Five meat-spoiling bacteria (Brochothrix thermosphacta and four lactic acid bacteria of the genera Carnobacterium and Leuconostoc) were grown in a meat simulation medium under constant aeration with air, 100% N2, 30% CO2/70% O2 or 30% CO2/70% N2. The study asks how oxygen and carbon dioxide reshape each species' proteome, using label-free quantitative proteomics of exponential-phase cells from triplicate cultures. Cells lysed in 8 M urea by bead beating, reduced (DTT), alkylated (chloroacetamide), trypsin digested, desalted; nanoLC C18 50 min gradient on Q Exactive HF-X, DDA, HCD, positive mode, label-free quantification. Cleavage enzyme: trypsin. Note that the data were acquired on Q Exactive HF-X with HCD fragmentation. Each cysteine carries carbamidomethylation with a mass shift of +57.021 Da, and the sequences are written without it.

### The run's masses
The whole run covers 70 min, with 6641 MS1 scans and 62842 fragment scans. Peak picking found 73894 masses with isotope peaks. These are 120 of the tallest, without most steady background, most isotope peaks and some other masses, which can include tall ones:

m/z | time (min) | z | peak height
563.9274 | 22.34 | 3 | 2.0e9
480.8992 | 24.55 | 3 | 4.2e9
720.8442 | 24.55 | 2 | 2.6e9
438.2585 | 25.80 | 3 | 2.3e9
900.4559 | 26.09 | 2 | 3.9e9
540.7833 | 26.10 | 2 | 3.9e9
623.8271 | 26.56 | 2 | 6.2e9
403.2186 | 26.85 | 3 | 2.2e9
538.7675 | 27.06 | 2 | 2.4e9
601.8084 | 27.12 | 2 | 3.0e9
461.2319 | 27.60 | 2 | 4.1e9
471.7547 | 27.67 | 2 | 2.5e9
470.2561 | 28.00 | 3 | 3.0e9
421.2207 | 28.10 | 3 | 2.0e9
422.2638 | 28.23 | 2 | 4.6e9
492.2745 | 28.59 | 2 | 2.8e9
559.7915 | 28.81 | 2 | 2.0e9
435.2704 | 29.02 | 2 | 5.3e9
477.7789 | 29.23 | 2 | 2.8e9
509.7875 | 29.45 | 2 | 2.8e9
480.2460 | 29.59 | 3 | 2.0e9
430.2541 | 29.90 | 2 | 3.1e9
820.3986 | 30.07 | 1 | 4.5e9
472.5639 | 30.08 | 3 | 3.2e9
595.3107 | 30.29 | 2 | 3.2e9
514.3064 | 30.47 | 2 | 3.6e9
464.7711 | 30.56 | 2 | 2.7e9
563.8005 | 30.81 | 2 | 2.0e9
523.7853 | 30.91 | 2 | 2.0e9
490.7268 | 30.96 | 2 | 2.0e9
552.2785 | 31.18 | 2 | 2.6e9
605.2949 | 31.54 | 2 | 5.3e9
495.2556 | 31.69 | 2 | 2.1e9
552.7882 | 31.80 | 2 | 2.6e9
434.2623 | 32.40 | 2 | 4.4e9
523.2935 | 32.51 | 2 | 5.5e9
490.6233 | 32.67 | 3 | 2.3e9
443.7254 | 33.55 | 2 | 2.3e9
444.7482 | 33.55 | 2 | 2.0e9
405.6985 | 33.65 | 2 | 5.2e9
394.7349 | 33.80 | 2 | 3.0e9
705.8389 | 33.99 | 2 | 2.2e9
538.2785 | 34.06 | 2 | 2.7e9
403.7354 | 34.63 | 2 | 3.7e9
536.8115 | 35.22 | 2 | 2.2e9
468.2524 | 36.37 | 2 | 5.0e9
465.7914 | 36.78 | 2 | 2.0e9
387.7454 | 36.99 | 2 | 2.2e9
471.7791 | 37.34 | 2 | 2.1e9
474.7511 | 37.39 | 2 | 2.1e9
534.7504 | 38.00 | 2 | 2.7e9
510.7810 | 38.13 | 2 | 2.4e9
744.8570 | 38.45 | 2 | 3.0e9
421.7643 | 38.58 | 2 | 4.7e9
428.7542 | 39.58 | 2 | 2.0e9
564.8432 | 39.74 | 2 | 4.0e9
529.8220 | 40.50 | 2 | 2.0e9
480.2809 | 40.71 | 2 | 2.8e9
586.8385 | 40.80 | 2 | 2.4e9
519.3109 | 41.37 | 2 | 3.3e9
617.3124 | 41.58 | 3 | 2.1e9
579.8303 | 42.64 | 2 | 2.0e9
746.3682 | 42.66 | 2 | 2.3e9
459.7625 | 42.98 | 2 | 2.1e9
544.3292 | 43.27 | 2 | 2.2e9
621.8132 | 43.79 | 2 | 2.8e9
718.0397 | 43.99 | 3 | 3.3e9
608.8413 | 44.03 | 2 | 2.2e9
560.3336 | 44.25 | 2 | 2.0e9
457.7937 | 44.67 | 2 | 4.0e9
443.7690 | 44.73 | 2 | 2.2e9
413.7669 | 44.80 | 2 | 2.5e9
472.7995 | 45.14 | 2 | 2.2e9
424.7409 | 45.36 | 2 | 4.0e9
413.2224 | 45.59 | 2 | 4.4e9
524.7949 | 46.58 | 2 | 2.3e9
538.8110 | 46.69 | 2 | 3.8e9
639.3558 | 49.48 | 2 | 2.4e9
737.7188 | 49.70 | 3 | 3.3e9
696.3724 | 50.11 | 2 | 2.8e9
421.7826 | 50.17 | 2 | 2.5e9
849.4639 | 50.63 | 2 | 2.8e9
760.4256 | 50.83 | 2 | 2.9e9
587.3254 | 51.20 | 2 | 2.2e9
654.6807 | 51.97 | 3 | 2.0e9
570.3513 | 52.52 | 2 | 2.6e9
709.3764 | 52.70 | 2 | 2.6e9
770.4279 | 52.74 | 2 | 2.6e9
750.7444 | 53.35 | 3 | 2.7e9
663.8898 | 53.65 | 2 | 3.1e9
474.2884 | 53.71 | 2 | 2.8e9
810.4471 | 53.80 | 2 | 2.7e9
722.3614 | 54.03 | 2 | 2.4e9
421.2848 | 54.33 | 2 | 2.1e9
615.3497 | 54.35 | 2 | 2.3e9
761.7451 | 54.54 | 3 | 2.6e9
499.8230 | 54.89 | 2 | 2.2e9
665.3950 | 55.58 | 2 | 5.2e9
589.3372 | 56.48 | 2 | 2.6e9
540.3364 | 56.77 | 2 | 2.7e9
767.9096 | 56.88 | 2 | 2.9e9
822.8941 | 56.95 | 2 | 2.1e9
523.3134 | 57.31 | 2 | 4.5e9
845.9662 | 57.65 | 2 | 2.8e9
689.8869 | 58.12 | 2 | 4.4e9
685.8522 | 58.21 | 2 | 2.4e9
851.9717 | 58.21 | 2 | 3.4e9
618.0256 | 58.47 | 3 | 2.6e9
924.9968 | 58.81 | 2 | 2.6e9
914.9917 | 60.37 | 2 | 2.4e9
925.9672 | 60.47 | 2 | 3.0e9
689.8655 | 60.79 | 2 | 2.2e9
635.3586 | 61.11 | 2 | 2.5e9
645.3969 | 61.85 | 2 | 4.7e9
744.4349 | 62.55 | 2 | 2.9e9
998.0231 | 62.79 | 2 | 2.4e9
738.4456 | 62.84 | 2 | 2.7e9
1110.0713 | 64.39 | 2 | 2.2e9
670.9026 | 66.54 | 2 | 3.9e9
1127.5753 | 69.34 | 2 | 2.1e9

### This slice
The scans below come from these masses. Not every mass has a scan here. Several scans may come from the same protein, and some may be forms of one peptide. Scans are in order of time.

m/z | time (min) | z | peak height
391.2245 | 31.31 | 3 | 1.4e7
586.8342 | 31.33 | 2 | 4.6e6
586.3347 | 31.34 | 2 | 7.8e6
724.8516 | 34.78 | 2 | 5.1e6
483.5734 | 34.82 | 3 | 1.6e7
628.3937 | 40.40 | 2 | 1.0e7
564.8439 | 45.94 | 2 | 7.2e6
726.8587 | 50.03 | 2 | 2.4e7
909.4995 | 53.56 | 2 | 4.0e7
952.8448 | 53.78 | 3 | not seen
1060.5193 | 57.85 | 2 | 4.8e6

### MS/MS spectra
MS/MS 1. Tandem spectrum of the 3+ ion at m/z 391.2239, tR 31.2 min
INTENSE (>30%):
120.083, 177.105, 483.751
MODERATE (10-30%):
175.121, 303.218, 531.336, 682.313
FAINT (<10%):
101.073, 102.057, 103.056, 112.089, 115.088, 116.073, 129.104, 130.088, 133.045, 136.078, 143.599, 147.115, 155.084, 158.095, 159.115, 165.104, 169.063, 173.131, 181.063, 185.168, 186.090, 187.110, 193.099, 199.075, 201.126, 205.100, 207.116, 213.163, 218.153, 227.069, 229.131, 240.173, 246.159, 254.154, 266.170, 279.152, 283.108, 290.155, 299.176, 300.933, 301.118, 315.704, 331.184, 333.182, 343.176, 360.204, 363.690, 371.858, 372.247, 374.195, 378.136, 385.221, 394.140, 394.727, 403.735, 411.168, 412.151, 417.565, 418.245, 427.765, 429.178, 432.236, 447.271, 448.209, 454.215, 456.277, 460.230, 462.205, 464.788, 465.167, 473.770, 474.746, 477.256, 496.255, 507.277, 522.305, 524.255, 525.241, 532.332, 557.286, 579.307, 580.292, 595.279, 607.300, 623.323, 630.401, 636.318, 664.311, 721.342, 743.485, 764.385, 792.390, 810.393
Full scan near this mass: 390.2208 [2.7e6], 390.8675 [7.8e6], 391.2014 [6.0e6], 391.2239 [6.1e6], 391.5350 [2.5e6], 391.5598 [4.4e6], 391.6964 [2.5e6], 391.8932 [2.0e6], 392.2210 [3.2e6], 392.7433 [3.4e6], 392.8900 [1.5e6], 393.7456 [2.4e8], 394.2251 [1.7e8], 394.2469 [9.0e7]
Annotation:
175.121 y(1) +R
303.218 y(2) +K
418.245 y(3) +D
531.336 y(4) +L
266.170 y(4)^2+
630.401 y(5) +V
315.704 y(5)^2+
743.485 y(6) +L
372.247 y(6)^2+
464.788 y(8)^2+ +GQ
522.305 y(9)^2+ +D
301.118 b(3) +QDG
429.178 b(4) +Q
158.095 y(1)-NH3
143.599 y(2)-NH3^2+
427.765 y(7)-NH3^2+
456.277 y(8)-NH3^2+
227.069 b(2)-NH3
283.108 b(3)-H2O
411.168 b(4)-H2O
412.151 b(4)-NH3
524.255 b(5)-H2O
525.241 b(5)-NH3
623.323 b(6)-H2O
101.073 a(1)
385.221 precursor-H2O^3+
112.089 Imm-R-NH3
Proposed sequence: QDGQLVLDKR
Est. probability: 0.99
Lower-ranked matches: none in contention
From: phosphomevalonate kinase (RAK27_09905, A0AAW9K455)
Likely also present: VSFDDAK [z=2] - y(1) 147.115, b(2) 187.110, y(2) 218.153, y(3) 333.182, y(4) 448.209, y(5) 595.279, y(6) 682.313

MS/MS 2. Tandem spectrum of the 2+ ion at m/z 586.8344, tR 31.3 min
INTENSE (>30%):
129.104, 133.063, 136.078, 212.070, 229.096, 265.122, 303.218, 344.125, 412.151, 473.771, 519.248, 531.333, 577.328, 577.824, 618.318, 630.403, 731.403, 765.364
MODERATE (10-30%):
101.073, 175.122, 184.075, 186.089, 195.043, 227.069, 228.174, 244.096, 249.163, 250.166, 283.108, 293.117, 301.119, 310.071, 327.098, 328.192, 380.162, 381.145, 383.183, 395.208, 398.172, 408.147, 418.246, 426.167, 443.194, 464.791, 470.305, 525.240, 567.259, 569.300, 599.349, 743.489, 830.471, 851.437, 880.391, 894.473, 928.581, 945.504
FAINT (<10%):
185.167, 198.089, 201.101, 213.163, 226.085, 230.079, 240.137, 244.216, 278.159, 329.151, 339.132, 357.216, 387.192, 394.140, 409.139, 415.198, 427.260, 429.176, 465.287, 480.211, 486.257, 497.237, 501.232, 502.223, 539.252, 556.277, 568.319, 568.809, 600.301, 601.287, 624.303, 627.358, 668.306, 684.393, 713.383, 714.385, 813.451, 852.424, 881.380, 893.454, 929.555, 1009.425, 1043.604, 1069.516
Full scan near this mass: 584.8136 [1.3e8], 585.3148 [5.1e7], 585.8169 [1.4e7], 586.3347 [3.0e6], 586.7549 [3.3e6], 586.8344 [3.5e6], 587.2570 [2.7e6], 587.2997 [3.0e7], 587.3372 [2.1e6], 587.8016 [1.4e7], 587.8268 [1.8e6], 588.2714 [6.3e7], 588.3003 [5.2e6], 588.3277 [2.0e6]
Annotation:
175.122 y(1) +R
303.218 y(2) +K
418.246 y(3) +D
531.333 y(4) +L
630.403 y(5) +V
743.489 y(6) +L
464.791 y(8)^2+ +GQ
1043.604 y(9) +D
244.096 b(2) +QD
301.119 b(3) +G
429.176 b(4) +Q
226.085 b(2)-H2O
227.069 b(2)-NH3
283.108 b(3)-H2O
412.151 b(4)-NH3
525.240 b(5)-NH3
624.303 b(6)-NH3
851.437 b(8)-H2O
852.424 b(8)-NH3
101.073 a(1)
577.328 precursor-H2O^2+
577.824 precursor-NH3^2+
328.192 int. VLD
357.216 int. LDK
Proposed sequence: QDGQLVLDKR via the M+1 peak
Est. probability: 0.99
Lower-ranked matches: none in contention
From: phosphomevalonate kinase (RAK27_09905, A0AAW9K455)

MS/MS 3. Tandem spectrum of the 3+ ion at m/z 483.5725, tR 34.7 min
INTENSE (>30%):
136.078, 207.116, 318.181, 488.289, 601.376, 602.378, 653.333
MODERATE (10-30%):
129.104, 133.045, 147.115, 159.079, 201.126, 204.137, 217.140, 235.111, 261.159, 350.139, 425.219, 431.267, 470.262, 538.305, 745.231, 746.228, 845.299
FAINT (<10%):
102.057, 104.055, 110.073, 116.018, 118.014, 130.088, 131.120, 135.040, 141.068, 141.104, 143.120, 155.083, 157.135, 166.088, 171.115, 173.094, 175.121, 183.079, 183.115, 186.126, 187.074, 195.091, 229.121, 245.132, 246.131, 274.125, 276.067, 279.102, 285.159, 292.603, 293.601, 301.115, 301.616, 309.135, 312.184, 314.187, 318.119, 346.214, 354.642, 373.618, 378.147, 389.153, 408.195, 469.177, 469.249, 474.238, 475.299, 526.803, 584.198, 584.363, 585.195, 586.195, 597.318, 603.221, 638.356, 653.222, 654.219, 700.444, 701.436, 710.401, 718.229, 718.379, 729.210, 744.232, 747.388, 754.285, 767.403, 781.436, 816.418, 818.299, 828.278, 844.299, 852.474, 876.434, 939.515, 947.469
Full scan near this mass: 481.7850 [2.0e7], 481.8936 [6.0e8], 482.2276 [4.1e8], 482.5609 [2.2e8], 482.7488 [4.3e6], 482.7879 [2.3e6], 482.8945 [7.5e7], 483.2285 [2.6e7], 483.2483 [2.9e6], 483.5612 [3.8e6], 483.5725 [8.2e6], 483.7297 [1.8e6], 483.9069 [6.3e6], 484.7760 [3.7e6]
Annotation:
147.115 y(1) +K
346.214 y(4) +GAA
747.388 y(7) +TYH
876.434 y(8) +E
947.469 y(9) +A
474.238 y(9)^2+
274.125 b(2) +LC
389.153 b(3) +D
129.104 y(1)-H2O
130.088 y(1)-NH3
201.126 y(2)-NH3
246.131 a(2)
102.057 Imm-E
110.073 Imm-H
133.045 Imm-C(cam)
136.078 Imm-Y
Proposed sequence: LCDLAETYHGAAK
Est. probability: 0.90
Lower-ranked matches: none in contention
From: phosphomevalonate kinase (RAK27_09905, A0AAW9K455)

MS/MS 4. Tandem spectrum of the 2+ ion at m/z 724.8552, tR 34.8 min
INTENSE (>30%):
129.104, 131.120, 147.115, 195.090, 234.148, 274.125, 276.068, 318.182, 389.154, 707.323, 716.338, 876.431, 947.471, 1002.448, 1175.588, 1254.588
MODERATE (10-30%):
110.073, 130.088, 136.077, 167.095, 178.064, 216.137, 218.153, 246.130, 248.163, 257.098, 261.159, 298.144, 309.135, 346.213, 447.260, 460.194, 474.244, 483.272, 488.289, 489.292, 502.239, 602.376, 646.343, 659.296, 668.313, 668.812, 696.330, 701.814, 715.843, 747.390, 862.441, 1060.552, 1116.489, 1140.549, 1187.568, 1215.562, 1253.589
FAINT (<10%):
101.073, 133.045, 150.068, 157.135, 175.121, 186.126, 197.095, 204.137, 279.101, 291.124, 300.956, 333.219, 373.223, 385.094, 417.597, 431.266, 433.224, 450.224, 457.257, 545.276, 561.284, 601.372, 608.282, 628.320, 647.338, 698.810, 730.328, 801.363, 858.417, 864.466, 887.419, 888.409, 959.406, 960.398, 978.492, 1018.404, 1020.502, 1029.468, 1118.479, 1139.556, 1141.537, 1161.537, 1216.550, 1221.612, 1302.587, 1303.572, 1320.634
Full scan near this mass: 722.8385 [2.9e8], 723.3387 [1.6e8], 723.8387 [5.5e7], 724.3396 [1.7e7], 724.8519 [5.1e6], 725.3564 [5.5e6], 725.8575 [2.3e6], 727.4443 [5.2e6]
Same neutral mass as scan 3, in a different charge state and at about the same time. Shared peaks include scan 3's b(2), b(3), y(1), y(4), y(7), y(8), y(9) and y(9)^2+.
Annotation:
147.115 y(1) +K
218.153 y(2) +A
346.213 y(4) +GA
483.272 y(5) +H
646.343 y(6) +Y
747.390 y(7) +T
876.431 y(8) +E
947.471 y(9) +A
474.244 y(9)^2+
1060.552 y(10) +L
1175.588 y(11) +D
668.313 y(12)^2+ +C
274.125 b(2) +LC
389.154 b(3) +D
502.239 b(4) +L
1302.587 b(12)
129.104 y(1)-H2O
130.088 y(1)-NH3
858.417 y(8)-H2O
246.130 a(2)
715.843 precursor-H2O^2+
716.338 precursor-NH3^2+
460.194 int. CDLA
110.073 Imm-H
133.045 Imm-C(cam)
136.077 Imm-Y
668.812 y(12)^2+ M+1
Proposed sequence: LCDLAETYHGAAK
Est. probability: 0.99
Lower-ranked matches: none in contention
From: phosphomevalonate kinase (RAK27_09905, A0AAW9K455)

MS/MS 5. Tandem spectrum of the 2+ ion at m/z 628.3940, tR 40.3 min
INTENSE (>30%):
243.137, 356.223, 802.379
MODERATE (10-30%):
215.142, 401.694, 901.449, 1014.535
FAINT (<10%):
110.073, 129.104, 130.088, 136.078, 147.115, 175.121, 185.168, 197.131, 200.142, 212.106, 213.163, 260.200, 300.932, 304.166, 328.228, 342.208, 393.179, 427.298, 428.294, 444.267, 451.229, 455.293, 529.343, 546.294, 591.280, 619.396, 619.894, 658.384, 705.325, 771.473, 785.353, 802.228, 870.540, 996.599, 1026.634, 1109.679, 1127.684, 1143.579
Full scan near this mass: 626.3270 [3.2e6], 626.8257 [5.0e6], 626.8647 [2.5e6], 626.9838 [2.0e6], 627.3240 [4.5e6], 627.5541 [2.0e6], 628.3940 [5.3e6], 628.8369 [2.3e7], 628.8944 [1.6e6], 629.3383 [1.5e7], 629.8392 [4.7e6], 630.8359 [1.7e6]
Annotation:
147.115 y(1) +K
260.200 y(2) +L
428.294 y(4) +PA
529.343 y(5) +T
658.384 y(6) +E
771.473 y(7) +I
870.540 y(8) +V
1026.634 y(10) +GV
1127.684 y(11) +T
1109.679 b(11)
129.104 y(1)-H2O
130.088 y(1)-NH3
Proposed sequence: KTGVVIETPALK
Est. probability: 0.90
Lower-ranked matches: none in contention
From: phosphomevalonate kinase (RAK27_09905, A0AAW9K455)

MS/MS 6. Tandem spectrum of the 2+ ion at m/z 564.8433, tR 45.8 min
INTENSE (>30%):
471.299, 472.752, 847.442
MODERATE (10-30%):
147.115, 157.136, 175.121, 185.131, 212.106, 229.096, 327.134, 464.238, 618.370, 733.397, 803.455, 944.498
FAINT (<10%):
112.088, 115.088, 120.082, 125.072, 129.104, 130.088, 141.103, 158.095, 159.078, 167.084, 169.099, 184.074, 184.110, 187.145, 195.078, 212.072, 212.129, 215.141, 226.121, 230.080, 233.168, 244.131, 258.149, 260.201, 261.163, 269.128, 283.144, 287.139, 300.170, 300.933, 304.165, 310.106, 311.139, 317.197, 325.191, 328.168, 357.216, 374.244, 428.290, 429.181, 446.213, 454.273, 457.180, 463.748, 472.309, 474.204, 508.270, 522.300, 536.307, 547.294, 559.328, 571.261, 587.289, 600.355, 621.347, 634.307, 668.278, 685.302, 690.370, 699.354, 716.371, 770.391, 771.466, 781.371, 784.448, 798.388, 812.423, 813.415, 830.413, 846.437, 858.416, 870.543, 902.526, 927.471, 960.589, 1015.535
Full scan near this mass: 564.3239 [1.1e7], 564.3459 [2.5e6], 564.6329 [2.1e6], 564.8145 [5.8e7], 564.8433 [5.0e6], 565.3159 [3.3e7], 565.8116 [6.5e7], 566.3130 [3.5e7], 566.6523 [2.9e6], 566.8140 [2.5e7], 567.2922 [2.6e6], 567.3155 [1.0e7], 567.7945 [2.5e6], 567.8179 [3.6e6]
Annotation:
147.115 y(1) +K
260.201 y(2) +L
428.290 y(4) +PA
771.466 y(7) +IET
870.543 y(8) +V
159.078 b(2) +TG
258.149 b(3) +V
357.216 b(4) +V
129.104 y(1)-H2O
130.088 y(1)-NH3
Proposed sequence: TGVVIETPALK via the M+1 peak
Est. probability: 0.50
Lower-ranked matches: none in contention
From: phosphomevalonate kinase (RAK27_09905, A0AAW9K455), if the peptide is right

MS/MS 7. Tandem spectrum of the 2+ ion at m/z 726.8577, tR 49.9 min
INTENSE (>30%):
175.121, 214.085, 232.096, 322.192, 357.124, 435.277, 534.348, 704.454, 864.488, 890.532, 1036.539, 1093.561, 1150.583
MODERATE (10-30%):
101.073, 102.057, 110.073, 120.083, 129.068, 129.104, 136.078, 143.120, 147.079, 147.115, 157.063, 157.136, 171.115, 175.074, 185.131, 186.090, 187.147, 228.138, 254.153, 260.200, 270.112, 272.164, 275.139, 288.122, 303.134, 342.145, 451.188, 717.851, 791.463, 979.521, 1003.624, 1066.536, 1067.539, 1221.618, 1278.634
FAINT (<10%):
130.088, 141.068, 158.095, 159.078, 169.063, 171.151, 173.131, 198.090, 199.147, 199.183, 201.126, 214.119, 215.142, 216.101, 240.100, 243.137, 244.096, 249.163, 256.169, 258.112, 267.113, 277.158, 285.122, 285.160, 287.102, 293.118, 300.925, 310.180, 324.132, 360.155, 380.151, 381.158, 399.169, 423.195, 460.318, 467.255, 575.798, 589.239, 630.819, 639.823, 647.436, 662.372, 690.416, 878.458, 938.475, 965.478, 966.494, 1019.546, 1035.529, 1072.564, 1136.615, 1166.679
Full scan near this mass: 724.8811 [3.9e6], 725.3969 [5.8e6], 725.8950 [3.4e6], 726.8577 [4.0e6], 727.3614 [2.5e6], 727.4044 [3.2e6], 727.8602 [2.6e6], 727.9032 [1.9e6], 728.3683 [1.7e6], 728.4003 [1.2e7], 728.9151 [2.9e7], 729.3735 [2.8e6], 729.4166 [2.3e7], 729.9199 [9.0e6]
Annotation:
175.121 y(1) +R
322.192 y(2) +F
435.277 y(3) +L
534.348 y(4) +V
647.436 y(5) +I
704.454 y(6) +G
864.488 y(7) +C
979.521 y(8) +D
1036.539 y(9) +G
1093.561 y(10) +G
1150.583 y(11) +G
575.798 y(11)^2+
1221.618 y(12) +A
1278.634 y(13) +G
639.823 y(13)^2+
175.074 b(2) +SS
232.096 b(3) +G
303.134 b(4) +A
360.155 b(5) +G
158.095 y(1)-NH3
630.819 y(13)-H2O^2+
157.063 b(2)-H2O
214.085 b(3)-H2O
285.122 b(4)-H2O
342.145 b(5)-H2O
399.169 b(6)-H2O
147.079 a(2)
275.139 a(4)
717.851 precursor-H2O^2+
101.073 int. GA-CO
129.068 int. GA
143.120 int. GI-CO
171.115 int. GI
186.090 int. GAG
198.090 int. SGA-H2O
216.101 int. SGA
287.102 int. GGGD
120.083 Imm-F
Proposed sequence: SSGAGGGDCGIVLFR
Est. probability: 0.99
Lower-ranked matches: none in contention
From: phosphomevalonate kinase (RAK27_09905, A0AAW9K455)
Likely also present: ASEYIVTTESIIK [z=2] - y(1) 147.115, b(2) 159.078, y(2) 260.200, b(3) 288.122, b(4) 451.188, y(4) 460.318, y(6) 690.416, y(7) 791.463, y(8) 890.532, y(9) 1003.624, y(10) 1166.679

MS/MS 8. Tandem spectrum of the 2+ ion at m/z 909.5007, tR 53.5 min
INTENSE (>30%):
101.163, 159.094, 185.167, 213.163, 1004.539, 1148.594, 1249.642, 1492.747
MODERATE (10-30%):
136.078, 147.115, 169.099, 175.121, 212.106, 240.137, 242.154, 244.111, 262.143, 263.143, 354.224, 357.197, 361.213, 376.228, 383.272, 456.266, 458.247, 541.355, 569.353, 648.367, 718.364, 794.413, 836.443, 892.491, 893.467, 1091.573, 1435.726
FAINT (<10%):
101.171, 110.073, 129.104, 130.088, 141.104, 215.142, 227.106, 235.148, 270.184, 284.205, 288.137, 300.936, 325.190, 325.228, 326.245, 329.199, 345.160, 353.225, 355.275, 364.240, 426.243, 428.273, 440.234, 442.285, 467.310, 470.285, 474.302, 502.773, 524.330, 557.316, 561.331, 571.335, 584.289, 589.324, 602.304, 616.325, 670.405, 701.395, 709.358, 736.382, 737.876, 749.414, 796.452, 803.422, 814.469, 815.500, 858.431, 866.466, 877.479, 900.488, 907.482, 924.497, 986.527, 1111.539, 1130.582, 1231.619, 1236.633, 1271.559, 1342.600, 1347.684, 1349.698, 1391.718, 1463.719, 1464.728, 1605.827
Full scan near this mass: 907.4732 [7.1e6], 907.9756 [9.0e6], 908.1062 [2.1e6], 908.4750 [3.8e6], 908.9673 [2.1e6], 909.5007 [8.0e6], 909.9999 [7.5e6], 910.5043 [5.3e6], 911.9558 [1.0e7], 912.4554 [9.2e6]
Annotation:
147.115 y(1) +K
262.143 y(2) +D
361.213 y(3) +V
474.302 y(4) +L
561.331 y(5) +S
648.367 y(6) +S
749.414 y(7) +T
836.443 y(8) +S
907.482 y(9) +A
1004.539 y(10) +P
502.773 y(10)^2+
1091.573 y(11) +S
1148.594 y(12) +G
1249.642 y(13) +T
1435.726 y(14) +W
718.364 y(14)^2+
1492.747 y(15) +G
1605.827 y(16) +I
803.422 y(16)^2+
213.163 b(2) +LV
326.245 b(3) +I
383.272 b(4) +G
569.353 b(5) +W
670.405 b(6) +T
129.104 y(1)-H2O
130.088 y(1)-NH3
986.527 y(10)-H2O
1130.582 y(12)-H2O
616.325 y(13)-H2O^2+
709.358 y(14)-H2O^2+
737.876 y(15)-H2O^2+
794.413 y(16)-H2O^2+
796.452 b(8)-H2O
185.167 a(2)
355.275 a(4)
541.355 a(5)
900.488 precursor-H2O^2+
141.104 int. PA-CO
169.099 int. PA
244.111 int. GW
270.184 int. VIG
288.137 int. WT
345.160 int. GWT
357.197 int. IGW
456.266 int. VIGW
458.247 int. IGWT
159.094 Imm-W
Proposed sequence: LVIGWTGSPASTSSLVDK
Est. probability: 0.99
Lower-ranked matches: none in contention
From: phosphomevalonate kinase (RAK27_09905, A0AAW9K455)

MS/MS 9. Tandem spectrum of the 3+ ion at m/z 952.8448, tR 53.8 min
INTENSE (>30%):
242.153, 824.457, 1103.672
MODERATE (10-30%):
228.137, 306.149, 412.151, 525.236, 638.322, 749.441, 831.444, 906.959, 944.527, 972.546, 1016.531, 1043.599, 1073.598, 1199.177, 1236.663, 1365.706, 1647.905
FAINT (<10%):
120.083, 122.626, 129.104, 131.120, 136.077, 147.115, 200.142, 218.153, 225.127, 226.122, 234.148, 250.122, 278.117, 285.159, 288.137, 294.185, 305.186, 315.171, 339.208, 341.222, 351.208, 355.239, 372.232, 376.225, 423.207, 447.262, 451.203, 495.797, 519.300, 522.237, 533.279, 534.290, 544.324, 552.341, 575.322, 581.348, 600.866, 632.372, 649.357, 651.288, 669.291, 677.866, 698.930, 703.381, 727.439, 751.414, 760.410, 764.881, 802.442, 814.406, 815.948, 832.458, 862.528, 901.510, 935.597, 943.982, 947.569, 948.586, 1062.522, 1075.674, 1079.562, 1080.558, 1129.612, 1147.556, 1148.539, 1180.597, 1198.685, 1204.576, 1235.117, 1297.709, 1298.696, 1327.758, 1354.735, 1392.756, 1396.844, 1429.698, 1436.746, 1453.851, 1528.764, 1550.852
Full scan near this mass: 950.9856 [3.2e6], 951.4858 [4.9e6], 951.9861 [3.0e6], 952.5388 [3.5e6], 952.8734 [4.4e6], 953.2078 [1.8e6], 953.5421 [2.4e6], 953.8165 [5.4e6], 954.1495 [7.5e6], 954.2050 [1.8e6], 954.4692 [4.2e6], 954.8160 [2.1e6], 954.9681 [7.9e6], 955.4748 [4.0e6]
Annotation: none made
Proposed sequence: no reliable match

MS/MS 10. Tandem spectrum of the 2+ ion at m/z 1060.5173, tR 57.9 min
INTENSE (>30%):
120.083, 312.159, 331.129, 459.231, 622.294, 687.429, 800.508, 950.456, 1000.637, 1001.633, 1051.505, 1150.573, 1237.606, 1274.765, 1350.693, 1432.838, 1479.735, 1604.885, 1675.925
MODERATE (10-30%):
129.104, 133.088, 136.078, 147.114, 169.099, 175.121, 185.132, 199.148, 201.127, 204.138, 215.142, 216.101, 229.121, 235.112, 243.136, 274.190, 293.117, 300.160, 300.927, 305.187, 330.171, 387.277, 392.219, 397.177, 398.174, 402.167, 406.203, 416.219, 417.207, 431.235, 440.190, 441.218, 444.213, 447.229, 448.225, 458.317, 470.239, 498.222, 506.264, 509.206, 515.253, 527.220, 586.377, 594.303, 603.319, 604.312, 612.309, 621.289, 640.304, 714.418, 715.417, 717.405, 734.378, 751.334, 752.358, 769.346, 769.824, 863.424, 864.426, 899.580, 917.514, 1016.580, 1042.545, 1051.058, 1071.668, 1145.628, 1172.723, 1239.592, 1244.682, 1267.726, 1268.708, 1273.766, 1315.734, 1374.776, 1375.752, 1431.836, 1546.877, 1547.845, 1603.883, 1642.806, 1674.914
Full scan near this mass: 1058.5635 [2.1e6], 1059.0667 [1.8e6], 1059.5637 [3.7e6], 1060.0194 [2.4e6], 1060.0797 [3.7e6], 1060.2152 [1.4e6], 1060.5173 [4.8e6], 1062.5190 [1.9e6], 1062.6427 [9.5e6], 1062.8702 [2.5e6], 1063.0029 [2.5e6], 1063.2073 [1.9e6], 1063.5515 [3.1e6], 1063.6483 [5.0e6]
Annotation:
147.114 y(1) +K
204.138 y(2) +G
305.187 y(3) +T
392.219 y(4) +S
506.264 y(5) +N
621.289 y(6) +D
734.378 y(7) +L
863.424 y(8) +E
950.456 y(9) +S
1051.505 y(10) +T
1150.573 y(11) +V
1237.606 y(12) +S
1350.693 y(13) +L
1479.735 y(14) +E
1642.806 y(15) +Y
243.136 b(2) +EL
330.171 b(3) +S
640.304 b(5) +FY
769.346 b(6) +E
129.104 y(1)-H2O
312.159 b(3)-H2O
459.231 b(4)-H2O
622.294 b(5)-H2O
751.334 b(6)-H2O
864.426 b(7)-H2O
215.142 a(2)
612.309 a(5)
398.174 int. SFY
406.203 int. YEL
417.207 int. VTSE
440.190 int. FYE
527.220 int. SFYE
120.083 Imm-F
136.078 Imm-Y
Proposed sequence: ELSFYELSVTSELDNSTGK via the M+1 peak
Est. probability: 0.99
Lower-ranked matches: none in contention
From: phosphomevalonate kinase (RAK27_09905, A0AAW9K455)

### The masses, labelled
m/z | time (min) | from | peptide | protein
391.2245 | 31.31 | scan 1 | QDGQLVLDKR | phosphomevalonate kinase (A0AAW9K455)
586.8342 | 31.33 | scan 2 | QDGQLVLDKR via the M+1 peak | phosphomevalonate kinase (A0AAW9K455)
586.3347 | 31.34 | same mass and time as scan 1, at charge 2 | QDGQLVLDKR | phosphomevalonate kinase (A0AAW9K455)
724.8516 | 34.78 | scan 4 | LCDLAETYHGAAK | phosphomevalonate kinase (A0AAW9K455)
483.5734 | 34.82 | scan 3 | LCDLAETYHGAAK | phosphomevalonate kinase (A0AAW9K455)
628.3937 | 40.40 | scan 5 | KTGVVIETPALK | phosphomevalonate kinase (A0AAW9K455)
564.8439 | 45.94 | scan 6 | TGVVIETPALK via the M+1 peak (uncertain) | phosphomevalonate kinase (A0AAW9K455), if the peptide is right
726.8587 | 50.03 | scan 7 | SSGAGGGDCGIVLFR | phosphomevalonate kinase (A0AAW9K455)
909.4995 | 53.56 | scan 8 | LVIGWTGSPASTSSLVDK | phosphomevalonate kinase (A0AAW9K455)
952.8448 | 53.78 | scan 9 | not assigned | -
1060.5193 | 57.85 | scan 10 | ELSFYELSVTSELDNSTGK via the M+1 peak | phosphomevalonate kinase (A0AAW9K455)

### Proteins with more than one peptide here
- Scans 1, 2, 3, 4, 5, 7, 8 and 10: 6 peptides of phosphomevalonate kinase (RAK27_09905, A0AAW9K455). These scans cover residues 62-71, 95-113, 216-233, 288-299 and 301-328 of its 362 residues. Scan 6 may belong here too.